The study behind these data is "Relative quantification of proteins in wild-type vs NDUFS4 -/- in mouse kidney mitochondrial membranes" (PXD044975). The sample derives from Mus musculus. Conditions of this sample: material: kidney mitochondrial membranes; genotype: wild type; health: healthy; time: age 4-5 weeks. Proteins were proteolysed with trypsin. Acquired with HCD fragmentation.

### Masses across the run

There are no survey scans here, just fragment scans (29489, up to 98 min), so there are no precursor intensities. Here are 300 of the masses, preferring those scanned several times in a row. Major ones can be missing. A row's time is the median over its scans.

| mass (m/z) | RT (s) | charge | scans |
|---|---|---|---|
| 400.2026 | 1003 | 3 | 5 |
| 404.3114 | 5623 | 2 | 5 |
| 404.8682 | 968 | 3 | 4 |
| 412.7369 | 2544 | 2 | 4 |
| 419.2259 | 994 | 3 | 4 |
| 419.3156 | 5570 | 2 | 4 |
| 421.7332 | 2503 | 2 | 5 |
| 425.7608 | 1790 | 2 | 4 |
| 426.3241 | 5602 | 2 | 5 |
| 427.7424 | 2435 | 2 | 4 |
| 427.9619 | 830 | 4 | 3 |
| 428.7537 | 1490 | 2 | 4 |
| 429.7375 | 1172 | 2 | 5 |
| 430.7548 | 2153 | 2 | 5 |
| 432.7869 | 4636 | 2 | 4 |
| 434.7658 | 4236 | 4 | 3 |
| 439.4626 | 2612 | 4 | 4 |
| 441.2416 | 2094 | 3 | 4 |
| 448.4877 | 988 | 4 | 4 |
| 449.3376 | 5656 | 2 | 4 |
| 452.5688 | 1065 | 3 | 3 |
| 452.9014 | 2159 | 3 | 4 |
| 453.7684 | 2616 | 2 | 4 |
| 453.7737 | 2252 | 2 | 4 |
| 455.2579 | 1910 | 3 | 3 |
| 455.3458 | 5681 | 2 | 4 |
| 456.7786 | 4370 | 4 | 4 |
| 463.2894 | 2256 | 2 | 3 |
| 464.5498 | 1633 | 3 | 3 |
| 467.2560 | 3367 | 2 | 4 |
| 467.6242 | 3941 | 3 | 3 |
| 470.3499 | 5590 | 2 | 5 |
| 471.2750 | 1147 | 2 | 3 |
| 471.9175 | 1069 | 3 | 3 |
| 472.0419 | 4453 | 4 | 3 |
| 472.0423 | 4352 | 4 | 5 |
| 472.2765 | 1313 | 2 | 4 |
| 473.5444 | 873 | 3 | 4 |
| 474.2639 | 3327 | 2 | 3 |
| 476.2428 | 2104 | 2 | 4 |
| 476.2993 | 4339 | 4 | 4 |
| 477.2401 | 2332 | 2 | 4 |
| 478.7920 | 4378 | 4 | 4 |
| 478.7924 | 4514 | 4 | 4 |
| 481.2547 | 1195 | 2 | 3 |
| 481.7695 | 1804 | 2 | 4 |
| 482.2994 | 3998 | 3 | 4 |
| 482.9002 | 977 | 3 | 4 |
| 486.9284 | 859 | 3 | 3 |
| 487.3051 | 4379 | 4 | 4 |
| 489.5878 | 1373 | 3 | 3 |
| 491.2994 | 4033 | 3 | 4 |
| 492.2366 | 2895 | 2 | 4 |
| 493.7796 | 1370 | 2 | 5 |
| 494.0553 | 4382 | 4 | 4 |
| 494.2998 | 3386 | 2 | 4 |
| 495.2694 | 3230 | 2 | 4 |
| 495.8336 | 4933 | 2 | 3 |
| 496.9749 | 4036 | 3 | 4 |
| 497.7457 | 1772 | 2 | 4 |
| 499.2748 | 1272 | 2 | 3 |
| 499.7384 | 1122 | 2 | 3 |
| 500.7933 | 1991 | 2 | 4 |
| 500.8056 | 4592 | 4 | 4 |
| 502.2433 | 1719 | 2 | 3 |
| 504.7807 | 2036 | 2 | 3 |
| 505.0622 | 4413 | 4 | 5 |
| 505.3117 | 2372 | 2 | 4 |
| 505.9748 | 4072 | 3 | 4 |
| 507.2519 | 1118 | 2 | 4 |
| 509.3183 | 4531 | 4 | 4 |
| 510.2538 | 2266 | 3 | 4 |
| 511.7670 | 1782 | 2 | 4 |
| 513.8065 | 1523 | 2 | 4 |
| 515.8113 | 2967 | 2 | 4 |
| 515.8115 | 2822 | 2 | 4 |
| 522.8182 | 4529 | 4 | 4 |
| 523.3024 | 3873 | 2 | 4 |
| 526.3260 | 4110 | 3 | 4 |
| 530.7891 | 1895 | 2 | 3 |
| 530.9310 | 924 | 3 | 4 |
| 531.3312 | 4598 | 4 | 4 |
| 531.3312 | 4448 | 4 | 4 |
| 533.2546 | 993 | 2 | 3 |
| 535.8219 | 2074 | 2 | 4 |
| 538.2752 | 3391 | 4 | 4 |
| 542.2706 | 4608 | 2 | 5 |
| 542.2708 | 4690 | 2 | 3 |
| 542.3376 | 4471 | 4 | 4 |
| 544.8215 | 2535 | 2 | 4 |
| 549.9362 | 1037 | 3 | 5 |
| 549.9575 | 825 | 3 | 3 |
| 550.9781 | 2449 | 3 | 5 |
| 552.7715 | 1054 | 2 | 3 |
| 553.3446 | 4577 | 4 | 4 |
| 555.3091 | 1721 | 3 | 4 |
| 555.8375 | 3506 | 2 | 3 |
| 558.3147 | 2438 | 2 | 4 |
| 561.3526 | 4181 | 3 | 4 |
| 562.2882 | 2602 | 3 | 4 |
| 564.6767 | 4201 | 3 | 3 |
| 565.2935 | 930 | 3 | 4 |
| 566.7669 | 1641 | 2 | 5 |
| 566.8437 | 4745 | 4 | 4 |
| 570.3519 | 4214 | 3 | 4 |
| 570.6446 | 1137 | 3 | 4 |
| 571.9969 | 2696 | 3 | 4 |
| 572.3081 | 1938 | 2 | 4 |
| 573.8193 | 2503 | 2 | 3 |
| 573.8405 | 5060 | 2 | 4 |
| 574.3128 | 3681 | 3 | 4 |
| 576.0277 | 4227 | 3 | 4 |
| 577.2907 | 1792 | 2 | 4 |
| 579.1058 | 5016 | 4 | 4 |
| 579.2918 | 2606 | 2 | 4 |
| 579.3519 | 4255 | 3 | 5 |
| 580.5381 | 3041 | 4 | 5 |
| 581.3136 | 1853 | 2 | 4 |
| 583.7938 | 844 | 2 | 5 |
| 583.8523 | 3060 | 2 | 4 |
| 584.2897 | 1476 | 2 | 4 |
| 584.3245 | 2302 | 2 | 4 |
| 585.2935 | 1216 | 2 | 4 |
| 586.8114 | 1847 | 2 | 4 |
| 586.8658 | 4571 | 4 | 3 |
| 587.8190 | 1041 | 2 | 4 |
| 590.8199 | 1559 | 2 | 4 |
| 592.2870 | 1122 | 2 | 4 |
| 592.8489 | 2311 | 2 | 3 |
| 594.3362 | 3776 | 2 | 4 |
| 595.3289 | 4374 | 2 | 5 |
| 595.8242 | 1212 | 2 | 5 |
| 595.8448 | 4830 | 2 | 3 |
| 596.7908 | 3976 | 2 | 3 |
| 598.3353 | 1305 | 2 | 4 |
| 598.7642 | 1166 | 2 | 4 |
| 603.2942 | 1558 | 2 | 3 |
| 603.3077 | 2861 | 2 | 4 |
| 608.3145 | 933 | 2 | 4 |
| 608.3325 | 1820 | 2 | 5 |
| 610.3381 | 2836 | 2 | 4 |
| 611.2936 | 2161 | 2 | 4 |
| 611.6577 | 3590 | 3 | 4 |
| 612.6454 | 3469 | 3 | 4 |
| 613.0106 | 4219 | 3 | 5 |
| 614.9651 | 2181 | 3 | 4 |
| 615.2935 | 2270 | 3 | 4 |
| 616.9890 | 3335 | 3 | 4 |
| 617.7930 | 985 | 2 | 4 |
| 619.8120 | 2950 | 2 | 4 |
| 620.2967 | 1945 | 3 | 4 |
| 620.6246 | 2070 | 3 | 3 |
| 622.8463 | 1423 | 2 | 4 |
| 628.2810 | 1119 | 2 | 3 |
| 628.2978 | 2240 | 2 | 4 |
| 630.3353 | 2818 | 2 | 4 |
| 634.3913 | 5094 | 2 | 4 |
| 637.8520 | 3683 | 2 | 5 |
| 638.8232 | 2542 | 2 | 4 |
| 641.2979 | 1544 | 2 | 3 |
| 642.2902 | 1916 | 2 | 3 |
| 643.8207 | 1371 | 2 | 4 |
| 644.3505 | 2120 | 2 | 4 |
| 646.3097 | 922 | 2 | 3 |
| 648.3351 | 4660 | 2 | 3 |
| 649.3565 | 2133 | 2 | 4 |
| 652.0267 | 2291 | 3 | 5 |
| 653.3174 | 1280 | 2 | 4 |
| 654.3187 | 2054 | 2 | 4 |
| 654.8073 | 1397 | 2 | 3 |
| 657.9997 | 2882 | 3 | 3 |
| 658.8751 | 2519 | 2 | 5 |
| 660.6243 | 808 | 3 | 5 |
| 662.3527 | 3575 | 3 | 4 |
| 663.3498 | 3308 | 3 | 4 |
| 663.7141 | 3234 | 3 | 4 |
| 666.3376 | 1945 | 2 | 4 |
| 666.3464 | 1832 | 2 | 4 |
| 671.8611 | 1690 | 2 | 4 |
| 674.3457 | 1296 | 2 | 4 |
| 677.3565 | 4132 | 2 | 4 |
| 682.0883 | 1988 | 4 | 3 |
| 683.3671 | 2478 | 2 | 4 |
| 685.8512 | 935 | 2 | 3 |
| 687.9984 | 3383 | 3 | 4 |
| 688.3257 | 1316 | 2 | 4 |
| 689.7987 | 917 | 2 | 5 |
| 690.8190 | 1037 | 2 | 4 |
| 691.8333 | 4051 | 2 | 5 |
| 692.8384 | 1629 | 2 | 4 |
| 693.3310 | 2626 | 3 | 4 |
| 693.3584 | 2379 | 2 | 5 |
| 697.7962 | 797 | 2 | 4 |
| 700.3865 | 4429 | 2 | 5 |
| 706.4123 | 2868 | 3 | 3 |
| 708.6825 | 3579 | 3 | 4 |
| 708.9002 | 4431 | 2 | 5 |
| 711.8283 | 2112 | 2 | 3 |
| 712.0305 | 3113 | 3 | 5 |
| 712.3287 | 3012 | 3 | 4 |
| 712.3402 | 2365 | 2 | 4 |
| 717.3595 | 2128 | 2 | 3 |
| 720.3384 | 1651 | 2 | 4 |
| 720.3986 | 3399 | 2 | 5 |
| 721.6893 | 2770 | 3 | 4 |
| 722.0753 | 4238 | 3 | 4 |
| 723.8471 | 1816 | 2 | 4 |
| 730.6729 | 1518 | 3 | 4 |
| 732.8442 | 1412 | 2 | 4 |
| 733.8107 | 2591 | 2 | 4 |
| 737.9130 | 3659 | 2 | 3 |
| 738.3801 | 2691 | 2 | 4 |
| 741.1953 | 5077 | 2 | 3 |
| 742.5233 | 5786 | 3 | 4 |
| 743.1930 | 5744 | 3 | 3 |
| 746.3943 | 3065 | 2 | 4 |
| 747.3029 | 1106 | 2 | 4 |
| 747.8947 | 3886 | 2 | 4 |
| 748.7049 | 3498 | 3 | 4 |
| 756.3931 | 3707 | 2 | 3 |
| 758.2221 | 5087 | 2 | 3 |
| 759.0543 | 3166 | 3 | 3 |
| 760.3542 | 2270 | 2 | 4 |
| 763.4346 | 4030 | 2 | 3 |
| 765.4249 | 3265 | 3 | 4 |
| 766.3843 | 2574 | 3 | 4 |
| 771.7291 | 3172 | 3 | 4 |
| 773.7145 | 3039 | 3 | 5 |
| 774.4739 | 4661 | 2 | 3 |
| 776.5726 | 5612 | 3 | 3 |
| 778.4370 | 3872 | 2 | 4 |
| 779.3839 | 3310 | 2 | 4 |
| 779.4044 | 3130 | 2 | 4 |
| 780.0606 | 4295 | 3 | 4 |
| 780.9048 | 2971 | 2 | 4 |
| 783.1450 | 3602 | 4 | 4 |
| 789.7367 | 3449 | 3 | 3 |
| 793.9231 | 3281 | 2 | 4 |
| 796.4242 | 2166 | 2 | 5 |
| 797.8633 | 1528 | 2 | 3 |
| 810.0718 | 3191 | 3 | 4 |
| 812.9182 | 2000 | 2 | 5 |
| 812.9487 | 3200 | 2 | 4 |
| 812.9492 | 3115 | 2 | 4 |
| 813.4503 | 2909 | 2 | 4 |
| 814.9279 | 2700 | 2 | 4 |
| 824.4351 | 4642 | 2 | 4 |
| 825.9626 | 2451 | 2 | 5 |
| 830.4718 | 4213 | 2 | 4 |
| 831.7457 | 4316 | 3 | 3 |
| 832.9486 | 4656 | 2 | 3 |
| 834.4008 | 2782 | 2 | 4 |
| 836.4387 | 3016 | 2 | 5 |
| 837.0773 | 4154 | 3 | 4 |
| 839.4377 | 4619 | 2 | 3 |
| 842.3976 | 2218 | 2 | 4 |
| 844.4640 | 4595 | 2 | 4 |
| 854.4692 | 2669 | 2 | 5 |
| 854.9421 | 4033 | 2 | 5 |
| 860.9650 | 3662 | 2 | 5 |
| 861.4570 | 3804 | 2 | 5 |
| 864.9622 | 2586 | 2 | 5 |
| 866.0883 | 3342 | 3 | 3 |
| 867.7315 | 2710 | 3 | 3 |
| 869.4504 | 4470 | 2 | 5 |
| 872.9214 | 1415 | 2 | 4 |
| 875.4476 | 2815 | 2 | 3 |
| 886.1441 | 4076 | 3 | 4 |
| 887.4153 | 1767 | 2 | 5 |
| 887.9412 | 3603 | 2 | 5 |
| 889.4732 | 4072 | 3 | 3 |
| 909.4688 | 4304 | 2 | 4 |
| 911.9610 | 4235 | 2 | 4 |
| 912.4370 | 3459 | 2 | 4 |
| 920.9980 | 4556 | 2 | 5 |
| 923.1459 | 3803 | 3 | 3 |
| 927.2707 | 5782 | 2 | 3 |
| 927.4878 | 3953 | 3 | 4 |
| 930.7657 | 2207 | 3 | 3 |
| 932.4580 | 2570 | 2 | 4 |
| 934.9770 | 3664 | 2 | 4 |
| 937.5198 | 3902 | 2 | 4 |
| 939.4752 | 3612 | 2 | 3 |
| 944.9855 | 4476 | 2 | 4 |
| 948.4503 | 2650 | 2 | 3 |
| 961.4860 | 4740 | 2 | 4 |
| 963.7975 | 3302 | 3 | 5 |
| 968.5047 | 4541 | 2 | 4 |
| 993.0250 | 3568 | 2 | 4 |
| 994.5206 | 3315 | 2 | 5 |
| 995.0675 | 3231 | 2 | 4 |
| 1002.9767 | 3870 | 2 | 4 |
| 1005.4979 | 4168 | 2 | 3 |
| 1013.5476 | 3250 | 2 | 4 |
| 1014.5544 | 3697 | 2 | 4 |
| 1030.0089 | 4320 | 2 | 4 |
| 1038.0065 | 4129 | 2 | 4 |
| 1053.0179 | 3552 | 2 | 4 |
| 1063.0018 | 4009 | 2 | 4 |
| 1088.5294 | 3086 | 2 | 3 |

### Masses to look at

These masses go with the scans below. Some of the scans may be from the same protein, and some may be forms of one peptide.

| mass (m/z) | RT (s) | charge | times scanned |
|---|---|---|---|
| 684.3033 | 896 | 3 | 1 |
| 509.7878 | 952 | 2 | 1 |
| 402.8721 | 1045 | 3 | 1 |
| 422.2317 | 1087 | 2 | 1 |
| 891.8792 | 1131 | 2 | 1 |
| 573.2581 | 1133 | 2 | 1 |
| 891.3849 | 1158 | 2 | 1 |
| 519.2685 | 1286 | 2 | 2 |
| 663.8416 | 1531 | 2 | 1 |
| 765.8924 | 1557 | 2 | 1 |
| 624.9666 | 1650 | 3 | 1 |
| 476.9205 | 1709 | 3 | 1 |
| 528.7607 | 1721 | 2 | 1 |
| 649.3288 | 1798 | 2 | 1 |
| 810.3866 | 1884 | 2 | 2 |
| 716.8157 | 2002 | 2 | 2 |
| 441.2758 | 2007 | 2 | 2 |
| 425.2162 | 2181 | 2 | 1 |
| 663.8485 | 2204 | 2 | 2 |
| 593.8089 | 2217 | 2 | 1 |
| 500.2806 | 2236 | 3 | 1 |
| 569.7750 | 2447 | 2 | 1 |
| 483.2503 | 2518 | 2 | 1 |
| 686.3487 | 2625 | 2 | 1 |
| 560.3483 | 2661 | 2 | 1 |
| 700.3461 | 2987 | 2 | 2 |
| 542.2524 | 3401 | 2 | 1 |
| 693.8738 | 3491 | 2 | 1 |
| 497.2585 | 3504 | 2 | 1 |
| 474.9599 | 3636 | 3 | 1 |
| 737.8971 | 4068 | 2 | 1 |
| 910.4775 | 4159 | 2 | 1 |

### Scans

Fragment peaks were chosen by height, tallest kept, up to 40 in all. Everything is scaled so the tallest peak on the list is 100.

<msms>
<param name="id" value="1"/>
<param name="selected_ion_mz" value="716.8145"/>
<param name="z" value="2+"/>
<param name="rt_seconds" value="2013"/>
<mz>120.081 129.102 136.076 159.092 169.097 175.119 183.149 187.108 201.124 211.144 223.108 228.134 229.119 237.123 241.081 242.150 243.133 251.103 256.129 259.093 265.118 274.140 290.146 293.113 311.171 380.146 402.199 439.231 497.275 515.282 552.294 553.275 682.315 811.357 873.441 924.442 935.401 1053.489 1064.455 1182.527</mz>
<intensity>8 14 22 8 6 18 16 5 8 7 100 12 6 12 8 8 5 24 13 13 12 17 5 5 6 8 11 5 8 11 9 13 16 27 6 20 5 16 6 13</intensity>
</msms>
Best hit: SYEELEENYTR (confidence 99%)
Protein: Pyruvate carboxylase, mitochondrial (Pc, Q05920)
Peak identities: {"136.08": "imm Y", "175.12": "y1", "223.11": "a2", "237.12": "int YT-CO", "241.08": "int EE-H2O", "243.13": "int EL", "251.10": "b2", "259.09": "int EE", "265.12": "int YT", "293.11": "int YE", "380.15": "b3", "439.23": "y3", "553.28": "y4", "682.32": "y5", "811.36": "y6", "924.44": "y7", "1053.49": "y8", "1182.53": "y9"}

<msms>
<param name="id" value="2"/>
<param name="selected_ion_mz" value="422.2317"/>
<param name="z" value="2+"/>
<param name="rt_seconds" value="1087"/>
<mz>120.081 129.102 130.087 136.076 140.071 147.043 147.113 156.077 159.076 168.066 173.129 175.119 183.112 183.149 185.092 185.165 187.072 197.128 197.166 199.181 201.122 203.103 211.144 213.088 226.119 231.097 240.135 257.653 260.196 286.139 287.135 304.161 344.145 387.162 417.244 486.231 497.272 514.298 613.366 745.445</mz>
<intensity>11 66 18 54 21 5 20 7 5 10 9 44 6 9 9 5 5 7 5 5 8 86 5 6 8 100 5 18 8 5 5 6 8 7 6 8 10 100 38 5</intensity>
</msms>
Best hit: TEVPLER (confidence 99%)
Protein: Pyruvate carboxylase, mitochondrial (Pc, Q05920)
Peak identities: {"175.12": "y1", "183.15": "int PL-CO", "197.13": "int VP", "203.10": "a2", "211.14": "int PL", "213.09": "b2-H2O", "231.10": "b2", "257.65": "y4++", "287.14": "y2-NH3", "304.16": "y2", "417.24": "y3", "497.27": "y4-NH3", "514.30": "y4", "613.37": "y5"}

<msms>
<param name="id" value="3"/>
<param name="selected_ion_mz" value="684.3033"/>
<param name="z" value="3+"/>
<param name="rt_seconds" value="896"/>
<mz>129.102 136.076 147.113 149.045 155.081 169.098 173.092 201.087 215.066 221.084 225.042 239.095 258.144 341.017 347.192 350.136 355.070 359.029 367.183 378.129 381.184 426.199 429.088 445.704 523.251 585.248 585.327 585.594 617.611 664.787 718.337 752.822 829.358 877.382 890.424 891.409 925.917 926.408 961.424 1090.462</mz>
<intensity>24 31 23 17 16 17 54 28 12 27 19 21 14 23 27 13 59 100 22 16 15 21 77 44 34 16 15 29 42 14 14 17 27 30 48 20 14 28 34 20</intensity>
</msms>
Best hit: AEPPAAADTHEAGDQNEAEK (confidence 90%)
Protein: Na(+)/H(+) exchange regulatory cofactor NHE-RF1 (Nherf1, P70441)
Peak identities: {"129.10": "y1-H2O", "147.11": "y1", "173.09": "a2", "201.09": "b2", "258.14": "y2-H2O", "347.19": "y3", "426.20": "int PAAAD", "445.70": "y8++", "523.25": "int PPAAAD", "617.61": "y18+++", "664.79": "y12++", "718.34": "y6", "877.38": "y17++", "925.92": "y18++", "961.42": "b10", "1090.46": "b11"}

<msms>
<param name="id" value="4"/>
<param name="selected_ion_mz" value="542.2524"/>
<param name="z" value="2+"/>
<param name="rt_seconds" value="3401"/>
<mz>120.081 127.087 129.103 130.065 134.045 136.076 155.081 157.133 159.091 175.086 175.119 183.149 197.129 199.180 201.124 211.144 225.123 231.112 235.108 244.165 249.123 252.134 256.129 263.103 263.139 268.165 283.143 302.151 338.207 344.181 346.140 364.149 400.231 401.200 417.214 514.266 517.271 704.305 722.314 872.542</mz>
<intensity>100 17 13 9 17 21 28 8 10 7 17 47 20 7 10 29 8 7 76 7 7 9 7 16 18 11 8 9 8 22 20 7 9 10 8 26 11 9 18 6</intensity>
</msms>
Best hit: DFTATFGPLD (confidence 99%)
Protein: Pyruvate carboxylase, mitochondrial (Pc, Q05920)
Peak identities: {"120.08": "imm F", "127.09": "int GP-CO", "134.05": "y1", "155.08": "int GP", "183.15": "int PL-CO", "211.14": "int PL", "231.11": "int FT-H2O", "235.11": "a2", "249.12": "int FT", "263.10": "b2", "268.17": "int GPL", "302.15": "int FGP", "344.18": "y3", "346.14": "b3-H2O", "364.15": "b3", "401.20": "y4", "722.31": "b7-H2O"}

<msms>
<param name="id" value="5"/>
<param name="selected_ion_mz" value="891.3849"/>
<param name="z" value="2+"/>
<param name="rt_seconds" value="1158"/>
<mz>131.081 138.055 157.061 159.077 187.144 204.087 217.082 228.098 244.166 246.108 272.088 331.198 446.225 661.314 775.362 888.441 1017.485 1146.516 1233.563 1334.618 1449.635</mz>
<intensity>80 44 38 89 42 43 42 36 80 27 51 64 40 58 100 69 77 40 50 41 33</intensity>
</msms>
Best hit: SASSDTSEELNSQDSPK (confidence 99%)
Protein: Na(+)/H(+) exchange regulatory cofactor NHE-RF1 (Nherf1, P70441)
Peak identities: {"131.08": "a2", "159.08": "b2", "217.08": "int DT", "228.10": "b3-H2O", "244.17": "y2", "246.11": "b3", "331.20": "y3", "446.23": "y4", "661.31": "y6", "775.36": "y7", "888.44": "y8", "1017.49": "y9", "1146.52": "y10", "1233.56": "y11", "1334.62": "y12", "1449.64": "y13"}

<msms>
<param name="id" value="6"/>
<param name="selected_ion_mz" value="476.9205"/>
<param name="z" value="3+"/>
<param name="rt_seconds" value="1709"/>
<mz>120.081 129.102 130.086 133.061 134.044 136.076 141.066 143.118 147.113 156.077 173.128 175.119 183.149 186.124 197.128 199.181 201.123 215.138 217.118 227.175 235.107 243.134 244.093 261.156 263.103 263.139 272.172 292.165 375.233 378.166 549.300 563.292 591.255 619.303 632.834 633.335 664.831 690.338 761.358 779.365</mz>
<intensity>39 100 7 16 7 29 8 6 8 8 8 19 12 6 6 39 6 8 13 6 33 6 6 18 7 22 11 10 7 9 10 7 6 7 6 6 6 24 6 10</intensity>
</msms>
Best hit: IIENLHDVAYKN (confidence 40%); alternatively something unlisted (confidence 60%)
Protein: Cytochrome b-c1 complex subunit 2, mitochondrial (Uqcrc2, Q9DB77), if the peptide is right
Peak identities: {"133.06": "y1", "136.08": "imm Y", "199.18": "a2", "227.18": "b2", "261.16": "y2"}

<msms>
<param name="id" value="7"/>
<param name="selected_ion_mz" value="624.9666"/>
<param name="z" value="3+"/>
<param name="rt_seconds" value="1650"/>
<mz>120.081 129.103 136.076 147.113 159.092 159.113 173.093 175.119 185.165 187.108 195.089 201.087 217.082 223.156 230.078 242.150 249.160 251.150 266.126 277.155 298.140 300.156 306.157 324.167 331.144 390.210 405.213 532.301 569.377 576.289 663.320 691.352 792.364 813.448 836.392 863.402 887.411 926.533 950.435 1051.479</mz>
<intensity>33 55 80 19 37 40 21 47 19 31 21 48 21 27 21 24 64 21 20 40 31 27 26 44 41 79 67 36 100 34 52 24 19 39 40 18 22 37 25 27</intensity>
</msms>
Best hit: VSELAGHQTSAESWGTGR (confidence 99%)
Protein: Large ribosomal subunit protein uL4 (Rpl4, Q9D8E6)
Peak identities: {"159.09": "imm W", "159.11": "a2", "175.12": "y1", "187.11": "b2", "242.15": "int LAG", "266.13": "int AGH", "298.14": "b3-H2O", "390.21": "y4", "576.29": "y5", "663.32": "y6", "792.36": "y7", "863.40": "y8", "887.41": "y17++", "950.44": "y9", "1051.48": "y10"}

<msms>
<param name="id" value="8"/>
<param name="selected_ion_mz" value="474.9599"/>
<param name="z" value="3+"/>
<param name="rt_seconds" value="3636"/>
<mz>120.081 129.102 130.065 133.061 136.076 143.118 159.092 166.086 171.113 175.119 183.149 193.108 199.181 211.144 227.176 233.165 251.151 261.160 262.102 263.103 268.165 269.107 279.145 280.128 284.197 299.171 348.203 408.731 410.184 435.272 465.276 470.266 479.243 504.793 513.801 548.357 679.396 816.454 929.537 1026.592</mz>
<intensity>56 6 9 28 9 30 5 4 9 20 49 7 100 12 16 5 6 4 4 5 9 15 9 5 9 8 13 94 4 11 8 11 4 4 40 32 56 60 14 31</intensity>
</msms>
Best hit: LIGLPIHMLFLR (confidence 99%)
Protein: Uncharacterized protein (2310061I04Rik, Q3UM69)
Peak identities: {"120.08": "imm F", "143.12": "int IG-CO", "171.11": "int IG", "175.12": "y1", "183.15": "int LP-CO", "199.18": "a2", "211.14": "int LP", "227.18": "b2", "233.17": "int LF-CO", "251.15": "int IH", "261.16": "int LF", "268.17": "int GLP", "269.11": "int HM", "284.20": "b3", "348.20": "int PIH", "408.73": "y6++", "435.27": "y3", "465.28": "y7++", "479.24": "int PIHM", "513.80": "y8++", "548.36": "y4", "679.40": "y5", "816.45": "y6", "929.54": "y7", "1026.59": "y8"}

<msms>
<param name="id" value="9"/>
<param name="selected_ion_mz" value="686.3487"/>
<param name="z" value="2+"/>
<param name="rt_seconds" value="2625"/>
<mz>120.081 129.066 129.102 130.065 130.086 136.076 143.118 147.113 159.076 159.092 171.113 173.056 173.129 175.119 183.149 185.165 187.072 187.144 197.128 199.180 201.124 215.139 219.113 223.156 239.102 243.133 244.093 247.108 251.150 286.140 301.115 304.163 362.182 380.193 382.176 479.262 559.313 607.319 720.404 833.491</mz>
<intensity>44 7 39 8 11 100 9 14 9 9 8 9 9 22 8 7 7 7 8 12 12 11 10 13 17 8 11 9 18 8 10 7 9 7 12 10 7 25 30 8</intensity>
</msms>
Best hit: HIEVQILGDQYG (confidence 99%)
Protein: Pyruvate carboxylase, mitochondrial (Pc, Q05920)
Peak identities: {"136.08": "imm Y", "143.12": "int LG-CO", "171.11": "int LG", "173.06": "int GD", "215.14": "int IE-CO", "223.16": "a2", "239.10": "y2", "243.13": "int IE", "244.09": "int DQ", "251.15": "b2", "286.14": "int LGD", "301.12": "int GDQ", "362.18": "b3-H2O", "380.19": "b3", "479.26": "b4", "607.32": "b5", "720.40": "b6", "833.49": "b7"}

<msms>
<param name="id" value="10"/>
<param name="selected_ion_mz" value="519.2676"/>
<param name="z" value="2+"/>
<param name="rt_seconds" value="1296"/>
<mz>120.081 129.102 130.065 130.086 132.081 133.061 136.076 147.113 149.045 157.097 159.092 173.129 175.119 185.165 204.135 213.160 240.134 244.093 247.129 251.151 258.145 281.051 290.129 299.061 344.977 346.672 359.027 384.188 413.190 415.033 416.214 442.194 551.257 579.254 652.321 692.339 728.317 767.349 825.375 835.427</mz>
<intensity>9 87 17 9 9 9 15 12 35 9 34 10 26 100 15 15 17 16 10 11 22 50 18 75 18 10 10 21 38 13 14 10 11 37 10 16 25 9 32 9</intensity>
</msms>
Best hit: VIPSQEHLD (confidence 98%)
Protein: Na(+)/H(+) exchange regulatory cofactor NHE-RF1 (Nherf1, P70441)
Peak identities: {"185.17": "a2", "213.16": "b2", "247.13": "y2", "384.19": "y3", "413.19": "y7++", "442.19": "int PSQE", "579.25": "int PSQEH", "692.34": "int PSQEHL", "728.32": "y6", "825.38": "y7"}

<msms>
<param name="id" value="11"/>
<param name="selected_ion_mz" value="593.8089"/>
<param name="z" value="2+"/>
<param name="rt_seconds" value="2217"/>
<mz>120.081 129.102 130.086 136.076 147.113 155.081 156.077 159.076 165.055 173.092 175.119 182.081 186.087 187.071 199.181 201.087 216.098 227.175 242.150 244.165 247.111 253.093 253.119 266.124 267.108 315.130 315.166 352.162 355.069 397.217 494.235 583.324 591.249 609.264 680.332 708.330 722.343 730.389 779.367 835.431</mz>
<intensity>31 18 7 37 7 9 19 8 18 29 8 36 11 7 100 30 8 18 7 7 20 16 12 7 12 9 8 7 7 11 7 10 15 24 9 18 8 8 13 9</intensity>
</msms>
Best hit: IIENLHDVAY (confidence 70%); alternatively something unlisted (confidence 30%)
Protein: Cytochrome b-c1 complex subunit 2, mitochondrial (Uqcrc2, Q9DB77), if the peptide is right
Peak identities: {"136.08": "imm Y", "182.08": "y1", "199.18": "a2", "227.18": "b2", "253.12": "y2", "352.16": "int HDV", "494.24": "int ENLH", "835.43": "b7"}

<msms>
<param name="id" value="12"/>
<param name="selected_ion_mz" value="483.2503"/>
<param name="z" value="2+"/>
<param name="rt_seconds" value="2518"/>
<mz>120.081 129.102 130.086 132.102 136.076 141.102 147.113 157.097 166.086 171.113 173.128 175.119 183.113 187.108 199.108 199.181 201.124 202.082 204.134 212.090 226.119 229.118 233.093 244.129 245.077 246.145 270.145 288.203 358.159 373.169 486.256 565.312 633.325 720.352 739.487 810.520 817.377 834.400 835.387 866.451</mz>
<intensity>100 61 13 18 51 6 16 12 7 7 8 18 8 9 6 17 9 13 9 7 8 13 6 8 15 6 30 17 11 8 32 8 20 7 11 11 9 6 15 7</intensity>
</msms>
Best hit: KN[Deamidated]ELFSNL (confidence 99%)
Protein: Na(+)/H(+) exchange regulatory cofactor NHE-RF1 (Nherf1, P70441)
Peak identities: {"120.08": "imm F", "132.10": "y1", "226.12": "b2-H2O", "229.12": "y2-NH3", "244.13": "b2", "246.15": "y2", "358.16": "int N[Deamidated]EL", "373.17": "b3", "486.26": "b4", "633.33": "b5", "720.35": "b6", "817.38": "b7-NH3", "834.40": "b7"}

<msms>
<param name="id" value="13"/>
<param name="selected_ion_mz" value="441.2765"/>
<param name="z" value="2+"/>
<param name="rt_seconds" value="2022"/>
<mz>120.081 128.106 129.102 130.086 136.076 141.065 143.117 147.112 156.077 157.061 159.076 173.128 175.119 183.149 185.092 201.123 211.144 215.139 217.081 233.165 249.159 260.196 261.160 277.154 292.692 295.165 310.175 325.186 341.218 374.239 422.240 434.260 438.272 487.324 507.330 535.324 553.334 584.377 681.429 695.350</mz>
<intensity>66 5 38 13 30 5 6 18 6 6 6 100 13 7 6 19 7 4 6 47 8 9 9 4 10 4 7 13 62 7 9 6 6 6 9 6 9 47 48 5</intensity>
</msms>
Best hit: SLPPLNLK (confidence 99%)
Protein: Pyruvate carboxylase, mitochondrial (Pc, Q05920)
Peak identities: {"129.10": "y1-H2O", "130.09": "y1-NH3", "147.11": "y1", "173.13": "a2", "183.15": "int LP-CO", "201.12": "b2", "211.14": "int LP", "260.20": "y2", "292.69": "y5++", "325.19": "int PLN", "341.22": "y6++", "374.24": "y3", "422.24": "int PPLN", "438.27": "int PLNL", "487.32": "y4", "535.32": "int PPLNL", "584.38": "y5", "681.43": "y6"}

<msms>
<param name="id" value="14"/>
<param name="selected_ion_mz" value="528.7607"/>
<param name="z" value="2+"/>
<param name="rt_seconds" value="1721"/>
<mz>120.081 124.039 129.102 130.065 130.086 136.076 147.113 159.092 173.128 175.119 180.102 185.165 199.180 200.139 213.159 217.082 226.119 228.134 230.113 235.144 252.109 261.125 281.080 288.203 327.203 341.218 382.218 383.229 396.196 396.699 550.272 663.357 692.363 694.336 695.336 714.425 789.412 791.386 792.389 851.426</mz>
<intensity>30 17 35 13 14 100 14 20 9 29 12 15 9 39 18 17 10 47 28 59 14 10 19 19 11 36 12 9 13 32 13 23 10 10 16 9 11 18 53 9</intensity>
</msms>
Best hit: NHQGLLLM[Oxidation]D (confidence 65%); alternatively something unlisted (confidence 35%)
Protein: Pyruvate carboxylase, mitochondrial (Pc, Q05920), if the peptide is right
Peak identities: {"217.08": "y2-CH4SO", "252.11": "b2", "281.08": "y2", "550.27": "b5", "663.36": "b6"}

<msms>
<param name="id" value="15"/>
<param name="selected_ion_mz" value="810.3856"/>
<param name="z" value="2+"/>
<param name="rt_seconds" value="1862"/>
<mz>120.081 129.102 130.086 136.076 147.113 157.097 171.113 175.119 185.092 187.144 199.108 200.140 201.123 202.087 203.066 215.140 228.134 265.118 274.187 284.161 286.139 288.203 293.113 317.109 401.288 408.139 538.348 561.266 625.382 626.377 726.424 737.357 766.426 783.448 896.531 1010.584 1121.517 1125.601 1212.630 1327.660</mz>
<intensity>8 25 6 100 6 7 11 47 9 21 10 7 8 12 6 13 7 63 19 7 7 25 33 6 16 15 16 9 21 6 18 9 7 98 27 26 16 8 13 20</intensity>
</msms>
Best hit: YEDSN[Deamidated]NLGTSHLLR (confidence 95%)
Protein: Cytochrome b-c1 complex subunit 2, mitochondrial (Uqcrc2, Q9DB77)
Peak identities: {"136.08": "imm Y", "171.11": "int LG", "175.12": "y1", "200.14": "int NL-CO", "203.07": "int DS", "228.13": "int NL", "265.12": "a2", "288.20": "y2", "293.11": "b2", "317.11": "int SN[Deamidated]N", "401.29": "y3", "408.14": "b3", "538.35": "y4", "625.38": "y5", "726.42": "y6", "766.43": "y7-NH3", "783.45": "y7", "896.53": "y8", "1010.58": "y9", "1125.60": "y10", "1212.63": "y11", "1327.66": "y12"}

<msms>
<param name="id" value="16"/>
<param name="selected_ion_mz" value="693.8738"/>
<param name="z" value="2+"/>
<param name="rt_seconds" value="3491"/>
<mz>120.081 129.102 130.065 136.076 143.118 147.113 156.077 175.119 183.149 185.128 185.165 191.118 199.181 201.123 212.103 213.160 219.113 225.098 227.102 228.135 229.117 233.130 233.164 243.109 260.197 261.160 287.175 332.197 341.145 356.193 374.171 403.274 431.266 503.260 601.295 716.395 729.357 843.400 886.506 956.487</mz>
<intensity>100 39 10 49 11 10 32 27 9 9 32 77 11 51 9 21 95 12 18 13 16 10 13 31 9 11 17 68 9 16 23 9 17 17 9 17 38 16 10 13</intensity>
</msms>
Best hit: AFIVLNPEFLSH (confidence 99%)
Protein: Acyl-coenzyme A synthetase ACSM1, mitochondrial (Acsm1, Q91VA0)
Peak identities: {"120.08": "imm F", "156.08": "y1", "185.17": "int IV-CO", "191.12": "a2", "201.12": "int LS", "212.10": "int NP", "213.16": "int IV", "219.11": "b2", "225.10": "y2-H2O", "227.10": "int PE", "228.14": "int LN", "233.16": "int FI-CO", "243.11": "y2", "261.16": "int FI", "332.20": "b3", "341.15": "int NPE", "356.19": "y3", "374.17": "int PEF", "431.27": "b4", "503.26": "y4", "729.36": "y6", "843.40": "y7", "956.49": "y8"}

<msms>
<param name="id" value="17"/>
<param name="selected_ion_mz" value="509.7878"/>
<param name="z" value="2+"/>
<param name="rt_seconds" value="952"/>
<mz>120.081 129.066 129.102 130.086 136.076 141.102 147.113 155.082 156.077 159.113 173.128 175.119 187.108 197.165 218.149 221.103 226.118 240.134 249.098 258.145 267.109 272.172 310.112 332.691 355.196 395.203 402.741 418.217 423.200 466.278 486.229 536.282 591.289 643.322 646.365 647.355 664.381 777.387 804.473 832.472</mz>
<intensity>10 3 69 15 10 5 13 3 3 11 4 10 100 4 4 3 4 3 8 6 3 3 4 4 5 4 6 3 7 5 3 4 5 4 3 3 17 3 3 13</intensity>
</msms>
Best hit: KLLDGHPAPA (confidence 75%); alternatively something unlisted (confidence 25%)
Protein: Transmembrane protein 176B (Tmem176b, Q9R1Q6), if the peptide is right
Peak identities: {"187.11": "y2", "240.13": "y3-H2O", "258.15": "y3", "332.69": "b6++", "355.20": "y4", "423.20": "int LDGH", "646.37": "b6-H2O", "647.36": "b6-NH3", "664.38": "b6", "777.39": "y8", "804.47": "a8", "832.47": "b8"}

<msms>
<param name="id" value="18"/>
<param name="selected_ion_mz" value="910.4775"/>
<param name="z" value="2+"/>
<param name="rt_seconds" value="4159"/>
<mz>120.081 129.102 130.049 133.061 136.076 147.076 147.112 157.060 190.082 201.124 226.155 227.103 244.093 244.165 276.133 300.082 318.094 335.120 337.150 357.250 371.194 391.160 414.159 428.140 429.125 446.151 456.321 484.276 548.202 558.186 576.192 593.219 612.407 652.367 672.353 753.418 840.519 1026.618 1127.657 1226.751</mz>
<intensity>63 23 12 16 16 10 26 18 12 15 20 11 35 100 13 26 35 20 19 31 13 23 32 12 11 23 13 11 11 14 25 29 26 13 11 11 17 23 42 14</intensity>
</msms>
Best hit: KDNTSM[Oxidation]STVIDGVVLPK (confidence 90%)
Protein: Carboxylic ester hydrolase (Ces1b, D3Z5G7)
Peak identities: {"129.10": "y1-H2O", "147.11": "y1", "226.16": "y2-H2O", "227.10": "b2-NH3", "244.17": "y2", "357.25": "y3", "371.19": "int DGVV", "456.32": "y4", "612.41": "y6", "840.52": "y8", "1127.66": "y11"}

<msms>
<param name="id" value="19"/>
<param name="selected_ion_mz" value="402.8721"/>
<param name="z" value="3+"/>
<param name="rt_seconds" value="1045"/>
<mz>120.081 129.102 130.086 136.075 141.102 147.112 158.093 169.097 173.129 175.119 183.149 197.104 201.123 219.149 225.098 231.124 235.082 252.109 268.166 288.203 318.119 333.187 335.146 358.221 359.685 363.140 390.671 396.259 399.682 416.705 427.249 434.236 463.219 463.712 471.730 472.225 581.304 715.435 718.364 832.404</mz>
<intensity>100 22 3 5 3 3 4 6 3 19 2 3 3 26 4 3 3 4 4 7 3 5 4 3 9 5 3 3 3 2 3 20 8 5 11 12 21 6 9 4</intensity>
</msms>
Best hit: FVQNHFTSAR (confidence 99%)
Protein: Cytochrome b-c1 complex subunit 2, mitochondrial (Uqcrc2, Q9DB77)
Peak identities: {"120.08": "imm F", "158.09": "y1-NH3", "175.12": "y1", "219.15": "a2", "252.11": "int NH", "333.19": "y3", "359.69": "y6++", "416.71": "y7++", "434.24": "y4", "471.73": "y8-H2O++", "581.30": "y5", "718.36": "y6", "832.40": "y7"}

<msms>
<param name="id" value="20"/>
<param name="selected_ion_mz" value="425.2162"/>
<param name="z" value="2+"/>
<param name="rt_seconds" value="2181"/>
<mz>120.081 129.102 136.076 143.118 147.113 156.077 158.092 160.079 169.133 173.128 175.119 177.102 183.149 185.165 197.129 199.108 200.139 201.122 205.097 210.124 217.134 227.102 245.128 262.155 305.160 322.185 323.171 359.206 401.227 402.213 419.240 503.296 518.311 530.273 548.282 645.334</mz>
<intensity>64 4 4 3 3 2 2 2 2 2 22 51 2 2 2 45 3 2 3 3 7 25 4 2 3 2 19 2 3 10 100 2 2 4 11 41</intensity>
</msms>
Best hit: GFPEPFR (confidence 99%)
Protein: Pyruvate carboxylase, mitochondrial (Pc, Q05920)
Peak identities: {"120.08": "imm F", "158.09": "y1-NH3", "175.12": "y1", "177.10": "a2", "199.11": "int PE-CO", "205.10": "b2", "217.13": "int FP-CO", "227.10": "int PE", "245.13": "int FP", "305.16": "y2-NH3", "322.19": "y2", "323.17": "y5++", "401.23": "y3-H2O", "402.21": "y3-NH3", "419.24": "y3", "530.27": "y4-H2O", "548.28": "y4", "645.33": "y5"}

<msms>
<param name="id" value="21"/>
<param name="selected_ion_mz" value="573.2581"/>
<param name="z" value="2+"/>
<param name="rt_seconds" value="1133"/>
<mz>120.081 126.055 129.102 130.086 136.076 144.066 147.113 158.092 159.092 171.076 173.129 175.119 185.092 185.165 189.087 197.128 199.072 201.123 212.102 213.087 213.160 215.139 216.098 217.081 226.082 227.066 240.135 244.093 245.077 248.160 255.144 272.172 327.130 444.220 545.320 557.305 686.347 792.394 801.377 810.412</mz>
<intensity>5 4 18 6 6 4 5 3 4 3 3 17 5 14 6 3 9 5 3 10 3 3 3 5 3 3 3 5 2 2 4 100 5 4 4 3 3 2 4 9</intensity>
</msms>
Best hit: DTQDELGDPR (confidence 99%)
Protein: Alpha-2-macroglobulin receptor-associated protein (Lrpap1, P55302)
Peak identities: {"158.09": "y1-NH3", "175.12": "y1", "185.09": "int DP-CO", "189.09": "a2", "199.07": "b2-H2O", "213.09": "int DP", "216.10": "int QD-CO", "217.08": "b2", "227.07": "int DE-H2O", "244.09": "int QD", "245.08": "int DE", "255.14": "y2-NH3", "272.17": "y2", "327.13": "b3-H2O", "444.22": "y4", "557.31": "y5", "686.35": "y6", "801.38": "y7"}

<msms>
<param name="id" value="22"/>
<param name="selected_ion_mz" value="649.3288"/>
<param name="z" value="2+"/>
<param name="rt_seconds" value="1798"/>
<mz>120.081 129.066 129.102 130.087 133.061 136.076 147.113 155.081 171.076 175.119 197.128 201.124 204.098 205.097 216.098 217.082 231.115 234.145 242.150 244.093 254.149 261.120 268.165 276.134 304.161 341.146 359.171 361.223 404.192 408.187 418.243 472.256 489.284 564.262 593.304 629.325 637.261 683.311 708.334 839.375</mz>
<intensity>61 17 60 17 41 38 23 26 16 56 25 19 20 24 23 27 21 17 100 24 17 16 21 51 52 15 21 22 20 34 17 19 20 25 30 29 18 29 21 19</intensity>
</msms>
Best hit: unidentified

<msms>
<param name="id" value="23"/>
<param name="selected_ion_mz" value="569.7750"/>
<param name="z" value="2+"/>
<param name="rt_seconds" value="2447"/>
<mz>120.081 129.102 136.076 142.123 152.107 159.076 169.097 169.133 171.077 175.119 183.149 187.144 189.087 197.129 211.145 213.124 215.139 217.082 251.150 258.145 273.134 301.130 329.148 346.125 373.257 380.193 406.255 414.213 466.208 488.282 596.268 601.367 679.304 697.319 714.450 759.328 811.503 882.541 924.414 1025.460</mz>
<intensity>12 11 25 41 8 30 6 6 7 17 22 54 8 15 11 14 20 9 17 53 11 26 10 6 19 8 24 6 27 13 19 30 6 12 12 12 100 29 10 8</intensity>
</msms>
Best hit: ITSEELHYF (confidence 70%); alternatively something unlisted (confidence 30%)
Protein: Cytochrome b-c1 complex subunit 2, mitochondrial (Uqcrc2, Q9DB77), if the peptide is right
Peak identities: {"120.08": "imm F", "136.08": "imm Y", "187.14": "a2", "197.13": "b2-H2O", "215.14": "b2", "329.15": "y2", "346.13": "int SEE", "380.19": "int ELH", "414.21": "int LHY", "466.21": "y3", "924.41": "y7", "1025.46": "y8"}

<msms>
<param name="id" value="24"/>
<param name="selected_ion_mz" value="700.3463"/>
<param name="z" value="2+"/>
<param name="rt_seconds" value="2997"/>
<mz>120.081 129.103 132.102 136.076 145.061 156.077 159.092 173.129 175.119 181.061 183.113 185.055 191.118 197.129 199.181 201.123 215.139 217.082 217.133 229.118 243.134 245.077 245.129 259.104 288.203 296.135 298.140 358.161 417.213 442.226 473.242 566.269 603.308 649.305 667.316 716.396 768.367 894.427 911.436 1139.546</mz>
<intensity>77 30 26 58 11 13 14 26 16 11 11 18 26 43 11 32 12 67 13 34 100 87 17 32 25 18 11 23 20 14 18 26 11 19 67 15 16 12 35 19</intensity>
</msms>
Best hit: SGNLGHTPFLDEL (confidence 99%)
Protein: Cytochrome b-c1 complex subunit 2, mitochondrial (Uqcrc2, Q9DB77)
Peak identities: {"120.08": "imm F", "132.10": "y1", "145.06": "b2", "243.13": "y2-H2O", "259.10": "b3", "296.14": "int GHT", "358.16": "y3-H2O", "473.24": "int PFLD", "566.27": "b6", "649.31": "b7-H2O", "667.32": "b7", "911.44": "b9", "1139.55": "b11"}

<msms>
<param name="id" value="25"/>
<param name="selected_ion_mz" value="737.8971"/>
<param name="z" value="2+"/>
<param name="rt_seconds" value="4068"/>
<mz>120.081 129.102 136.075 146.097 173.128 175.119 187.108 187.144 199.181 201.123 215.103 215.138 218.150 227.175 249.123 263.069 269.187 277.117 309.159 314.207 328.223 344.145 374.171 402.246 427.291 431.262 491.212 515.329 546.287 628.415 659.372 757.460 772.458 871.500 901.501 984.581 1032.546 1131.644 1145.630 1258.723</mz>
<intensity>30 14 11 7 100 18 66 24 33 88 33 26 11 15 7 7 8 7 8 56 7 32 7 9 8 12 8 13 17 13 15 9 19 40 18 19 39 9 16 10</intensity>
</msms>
Best hit: DVEFINEILNIR (confidence 99%)
Protein: Uncharacterized protein (2310061I04Rik, Q3UM69)
Peak identities: {"120.08": "imm F", "175.12": "y1", "187.11": "a2", "215.10": "b2", "344.15": "b3", "402.25": "y3", "491.21": "b4", "515.33": "y4", "628.42": "y5", "757.46": "y6", "871.50": "y7", "984.58": "y8", "1131.64": "y9"}

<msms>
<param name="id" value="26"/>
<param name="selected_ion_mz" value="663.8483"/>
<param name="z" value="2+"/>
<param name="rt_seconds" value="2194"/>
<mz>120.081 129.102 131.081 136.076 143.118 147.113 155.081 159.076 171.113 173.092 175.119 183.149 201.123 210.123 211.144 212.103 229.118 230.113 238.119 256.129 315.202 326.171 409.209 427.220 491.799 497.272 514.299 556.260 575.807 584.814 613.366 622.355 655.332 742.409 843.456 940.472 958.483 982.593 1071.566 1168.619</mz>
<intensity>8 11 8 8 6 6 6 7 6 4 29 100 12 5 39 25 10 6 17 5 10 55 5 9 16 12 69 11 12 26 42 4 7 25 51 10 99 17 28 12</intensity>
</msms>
Relative to scan 2, the neutral mass is about 483.23 Da heavier. Shared peaks include that scan's y1, y4 and y5.
Best hit: GTPLDTEVPLER (confidence 99%)
Protein: Pyruvate carboxylase, mitochondrial (Pc, Q05920)
Peak identities: {"131.08": "a2", "159.08": "b2", "175.12": "y1", "183.15": "int PL-CO", "201.12": "int LD-CO", "211.14": "int PL", "229.12": "int LD", "238.12": "b3-H2O", "256.13": "b3", "326.17": "int PLD", "427.22": "int TPLD", "497.27": "y4-NH3", "514.30": "y4", "556.26": "int PLDTE", "575.81": "y10-H2O++", "584.81": "y10++", "613.37": "y5", "655.33": "precursor-NH3++", "742.41": "y6", "843.46": "y7", "940.47": "y8-H2O", "958.48": "y8", "1071.57": "y9", "1168.62": "y10"}

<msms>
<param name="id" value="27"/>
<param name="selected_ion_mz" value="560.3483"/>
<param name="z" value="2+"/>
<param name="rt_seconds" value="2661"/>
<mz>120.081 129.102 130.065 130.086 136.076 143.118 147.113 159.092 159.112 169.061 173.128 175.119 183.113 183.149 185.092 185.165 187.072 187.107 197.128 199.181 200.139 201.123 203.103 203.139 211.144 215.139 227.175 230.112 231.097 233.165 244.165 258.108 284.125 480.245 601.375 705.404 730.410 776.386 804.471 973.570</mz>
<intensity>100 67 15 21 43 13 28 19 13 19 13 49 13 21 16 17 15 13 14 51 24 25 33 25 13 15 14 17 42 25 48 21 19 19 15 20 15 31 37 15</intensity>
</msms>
Best hit: LIHNLNVILA (confidence 65%); alternatively something unlisted (confidence 35%)
Protein: Alpha-2-macroglobulin receptor-associated protein (Lrpap1, P55302), if the peptide is right
Peak identities: {"199.18": "a2", "203.14": "y2", "227.18": "b2", "705.40": "b6", "804.47": "b7"}

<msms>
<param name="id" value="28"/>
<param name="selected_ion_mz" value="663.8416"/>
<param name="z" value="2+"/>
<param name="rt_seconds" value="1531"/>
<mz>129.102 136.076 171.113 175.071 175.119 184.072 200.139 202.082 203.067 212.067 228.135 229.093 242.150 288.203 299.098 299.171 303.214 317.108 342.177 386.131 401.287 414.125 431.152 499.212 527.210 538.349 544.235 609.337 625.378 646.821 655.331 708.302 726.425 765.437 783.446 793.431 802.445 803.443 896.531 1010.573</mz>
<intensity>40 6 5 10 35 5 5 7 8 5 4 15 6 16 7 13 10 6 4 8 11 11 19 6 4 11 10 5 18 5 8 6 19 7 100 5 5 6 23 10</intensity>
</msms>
Compared with scan 15, this peptide measures about 293.09 Da lighter. The peaks in common include that scan's y2, y3, y4, y5, y6, y7, y8 and y9.
Best hit: DSNNLGTSHLLR (confidence 99%)
Protein: Cytochrome b-c1 complex subunit 2, mitochondrial (Uqcrc2, Q9DB77)
Peak identities: {"171.11": "int LG", "175.07": "a2", "175.12": "y1", "184.07": "int SN-H2O", "200.14": "int NL-CO", "202.08": "int SN", "203.07": "b2", "228.14": "int NL", "229.09": "int NN", "288.20": "y2", "299.10": "b3-H2O", "317.11": "b3", "342.18": "int NNL", "401.29": "y3", "414.13": "b4-NH3", "431.15": "b4", "527.21": "b5-NH3", "538.35": "y4", "544.24": "b5", "625.38": "y5", "655.33": "precursor-NH3++", "726.43": "y6", "765.44": "y7-H2O", "783.45": "y7", "896.53": "y8", "1010.57": "y9"}

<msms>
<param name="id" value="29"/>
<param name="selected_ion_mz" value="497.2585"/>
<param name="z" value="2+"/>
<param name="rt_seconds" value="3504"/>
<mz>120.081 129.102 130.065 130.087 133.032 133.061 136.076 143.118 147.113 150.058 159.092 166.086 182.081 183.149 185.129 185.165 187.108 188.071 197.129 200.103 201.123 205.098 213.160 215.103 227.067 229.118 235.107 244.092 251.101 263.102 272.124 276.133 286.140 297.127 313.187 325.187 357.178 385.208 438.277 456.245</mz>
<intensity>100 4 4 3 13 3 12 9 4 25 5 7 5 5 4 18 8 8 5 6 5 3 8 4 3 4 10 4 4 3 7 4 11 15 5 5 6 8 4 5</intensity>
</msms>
Best hit: IVGDLAQFM (confidence 95%)
Protein: Pyruvate carboxylase, mitochondrial (Pc, Q05920)
Peak identities: {"120.08": "imm F", "150.06": "y1", "185.13": "int LA", "185.17": "a2", "200.10": "int AQ", "201.12": "int DL-CO", "213.16": "b2", "229.12": "int DL", "272.12": "int VGD", "276.13": "int QF", "286.14": "int GDL", "297.13": "y2", "313.19": "int LAQ", "357.18": "int GDLA", "385.21": "b4"}

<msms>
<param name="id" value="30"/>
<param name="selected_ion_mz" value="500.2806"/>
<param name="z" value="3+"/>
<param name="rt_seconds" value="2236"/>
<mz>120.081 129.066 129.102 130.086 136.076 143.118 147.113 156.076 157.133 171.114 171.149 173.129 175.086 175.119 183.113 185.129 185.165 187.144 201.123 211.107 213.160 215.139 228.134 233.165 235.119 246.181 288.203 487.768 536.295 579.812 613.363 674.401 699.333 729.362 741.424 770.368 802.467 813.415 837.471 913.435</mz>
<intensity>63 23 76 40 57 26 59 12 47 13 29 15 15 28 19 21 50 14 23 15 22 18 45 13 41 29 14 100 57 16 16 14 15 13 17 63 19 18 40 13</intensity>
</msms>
Best hit: GAVISPHYDSLLVK (confidence 99%)
Protein: Pyruvate carboxylase, mitochondrial (Pc, Q05920)
Peak identities: {"129.07": "b2", "129.10": "y1-H2O", "130.09": "y1-NH3", "136.08": "imm Y", "147.11": "y1", "228.13": "b3", "246.18": "y2", "487.77": "y8++", "536.30": "y9++", "579.81": "y10++", "674.40": "y6", "837.47": "y7"}

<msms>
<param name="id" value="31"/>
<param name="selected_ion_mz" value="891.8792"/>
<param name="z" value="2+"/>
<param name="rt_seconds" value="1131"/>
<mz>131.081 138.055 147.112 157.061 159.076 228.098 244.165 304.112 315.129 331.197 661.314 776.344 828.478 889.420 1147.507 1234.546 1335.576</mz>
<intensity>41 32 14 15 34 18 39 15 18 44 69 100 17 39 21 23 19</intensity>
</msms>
Relative to scan 5, this peptide measures about 0.99 Da heavier. Recurring here: that scan's b2, y2, y3 and y6. Moved by the same mass: that scan's y7 to 776.34, y8 to 889.42, y10 to 1147.51, y11 to 1234.55.
Best hit: SASSDTSEELN[Deamidated]SQDSPK (confidence 99%)
Protein: Na(+)/H(+) exchange regulatory cofactor NHE-RF1 (Nherf1, P70441)
Peak identities: {"131.08": "a2", "147.11": "y1", "159.08": "b2", "228.10": "b3-H2O", "244.17": "y2", "304.11": "int SDT", "315.13": "b4-H2O", "331.20": "y3", "661.31": "y6", "776.34": "y7", "889.42": "y8", "1147.51": "y10", "1234.55": "y11", "1335.58": "y12"}

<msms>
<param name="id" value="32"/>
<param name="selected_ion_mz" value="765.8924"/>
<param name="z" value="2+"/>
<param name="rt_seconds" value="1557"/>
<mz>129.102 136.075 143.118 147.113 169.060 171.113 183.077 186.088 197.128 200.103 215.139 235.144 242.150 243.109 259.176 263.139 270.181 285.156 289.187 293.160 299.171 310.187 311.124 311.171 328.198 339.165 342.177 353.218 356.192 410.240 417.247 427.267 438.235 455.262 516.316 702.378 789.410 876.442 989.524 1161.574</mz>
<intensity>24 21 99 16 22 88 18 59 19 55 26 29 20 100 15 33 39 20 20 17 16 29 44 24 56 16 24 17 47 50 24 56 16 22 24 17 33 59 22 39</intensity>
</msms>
Best hit: AVAQGN[Deamidated]LSSADVQAAK (confidence 95%)
Protein: Cytochrome b-c1 complex subunit 2, mitochondrial (Uqcrc2, Q9DB77)
Peak identities: {"129.10": "y1-H2O", "143.12": "a2", "147.11": "y1", "171.11": "b2", "242.15": "b3", "289.19": "y3", "299.17": "int VAQ", "356.19": "int VAQG", "417.25": "y4", "516.32": "y5", "702.38": "y7", "789.41": "y8", "876.44": "y9", "989.52": "y10", "1161.57": "y12"}

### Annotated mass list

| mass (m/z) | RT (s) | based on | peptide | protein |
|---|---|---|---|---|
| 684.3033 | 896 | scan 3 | AEPPAAADTHEAGDQNEAEK | Nherf1 |
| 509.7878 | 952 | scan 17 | KLLDGHPAPA (uncertain) | Tmem176b, if the peptide is right |
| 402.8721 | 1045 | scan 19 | FVQNHFTSAR | Uqcrc2 |
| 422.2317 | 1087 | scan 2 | TEVPLER | Pc |
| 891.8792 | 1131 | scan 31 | SASSDTSEELN[Deamidated]SQDSPK | Nherf1 |
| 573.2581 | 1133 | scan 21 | DTQDELGDPR | Lrpap1 |
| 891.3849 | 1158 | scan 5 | SASSDTSEELNSQDSPK | Nherf1 |
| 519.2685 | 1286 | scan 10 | VIPSQEHLD | Nherf1 |
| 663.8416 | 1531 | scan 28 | DSNNLGTSHLLR | Uqcrc2 |
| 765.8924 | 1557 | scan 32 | AVAQGN[Deamidated]LSSADVQAAK | Uqcrc2 |
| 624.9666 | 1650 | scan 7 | VSELAGHQTSAESWGTGR | Rpl4 |
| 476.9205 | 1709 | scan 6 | IIENLHDVAYKN (only a guess) | Uqcrc2, if the peptide is right |
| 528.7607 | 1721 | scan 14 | NHQGLLLM[Oxidation]D (uncertain) | Pc, if the peptide is right |
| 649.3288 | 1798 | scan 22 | unlabelled | - |
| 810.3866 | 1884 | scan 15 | YEDSN[Deamidated]NLGTSHLLR | Uqcrc2 |
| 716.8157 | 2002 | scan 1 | SYEELEENYTR | Pc |
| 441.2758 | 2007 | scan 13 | SLPPLNLK | Pc |
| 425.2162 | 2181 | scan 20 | GFPEPFR | Pc |
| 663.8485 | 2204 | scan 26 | GTPLDTEVPLER | Pc |
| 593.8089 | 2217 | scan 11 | IIENLHDVAY (uncertain) | Uqcrc2, if the peptide is right |
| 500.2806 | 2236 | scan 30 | GAVISPHYDSLLVK | Pc |
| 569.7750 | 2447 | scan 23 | ITSEELHYF (uncertain) | Uqcrc2, if the peptide is right |
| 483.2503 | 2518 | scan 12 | KN[Deamidated]ELFSNL | Nherf1 |
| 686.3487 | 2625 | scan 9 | HIEVQILGDQYG | Pc |
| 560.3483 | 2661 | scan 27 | LIHNLNVILA (uncertain) | Lrpap1, if the peptide is right |
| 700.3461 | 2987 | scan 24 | SGNLGHTPFLDEL | Uqcrc2 |
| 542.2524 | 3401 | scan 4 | DFTATFGPLD | Pc |
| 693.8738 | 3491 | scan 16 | AFIVLNPEFLSH | Acsm1 |
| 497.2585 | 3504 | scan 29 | IVGDLAQFM | Pc |
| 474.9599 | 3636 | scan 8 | LIGLPIHMLFLR | Uncharacterized protein (Q3UM69) |
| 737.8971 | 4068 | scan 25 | DVEFINEILNIR | Uncharacterized protein (Q3UM69) |
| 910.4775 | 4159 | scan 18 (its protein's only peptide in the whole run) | KDNTSM[Oxidation]STVIDGVVLPK | Ces1b (rests on one peptide) |

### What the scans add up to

- Scans 1, 2, 4, 9, 13, 20, 26, 29 and 30: 9 peptides of Pyruvate carboxylase, mitochondrial (Pc, Q05920). These scans cover residues 209-219, 244-255, 415-428, 819-830, 913-921, 958-964, 981-988 and 1022-1031 of its 1178 residues. Scan 14 may belong here too.
- Scans 3, 5, 10, 12 and 31: 4 peptides of Na(+)/H(+) exchange regulatory cofactor NHE-RF1 (Nherf1, P70441). These scans cover residues 120-139, 239-247, 283-299 and 348-355 of its 355 residues.
- Scans 8 and 25: 2 peptides of Uncharacterized protein (2310061I04Rik, Q3UM69). These scans cover residues 198-209 and 256-267 of its 338 residues.
- Scans 15, 19, 24, 28 and 32: 5 peptides of Cytochrome b-c1 complex subunit 2, mitochondrial (Uqcrc2, Q9DB77). These scans cover residues 71-84, 208-217, 360-375 and 441-453 of its 453 residues. Scans 6, 11 and 23 may belong here too.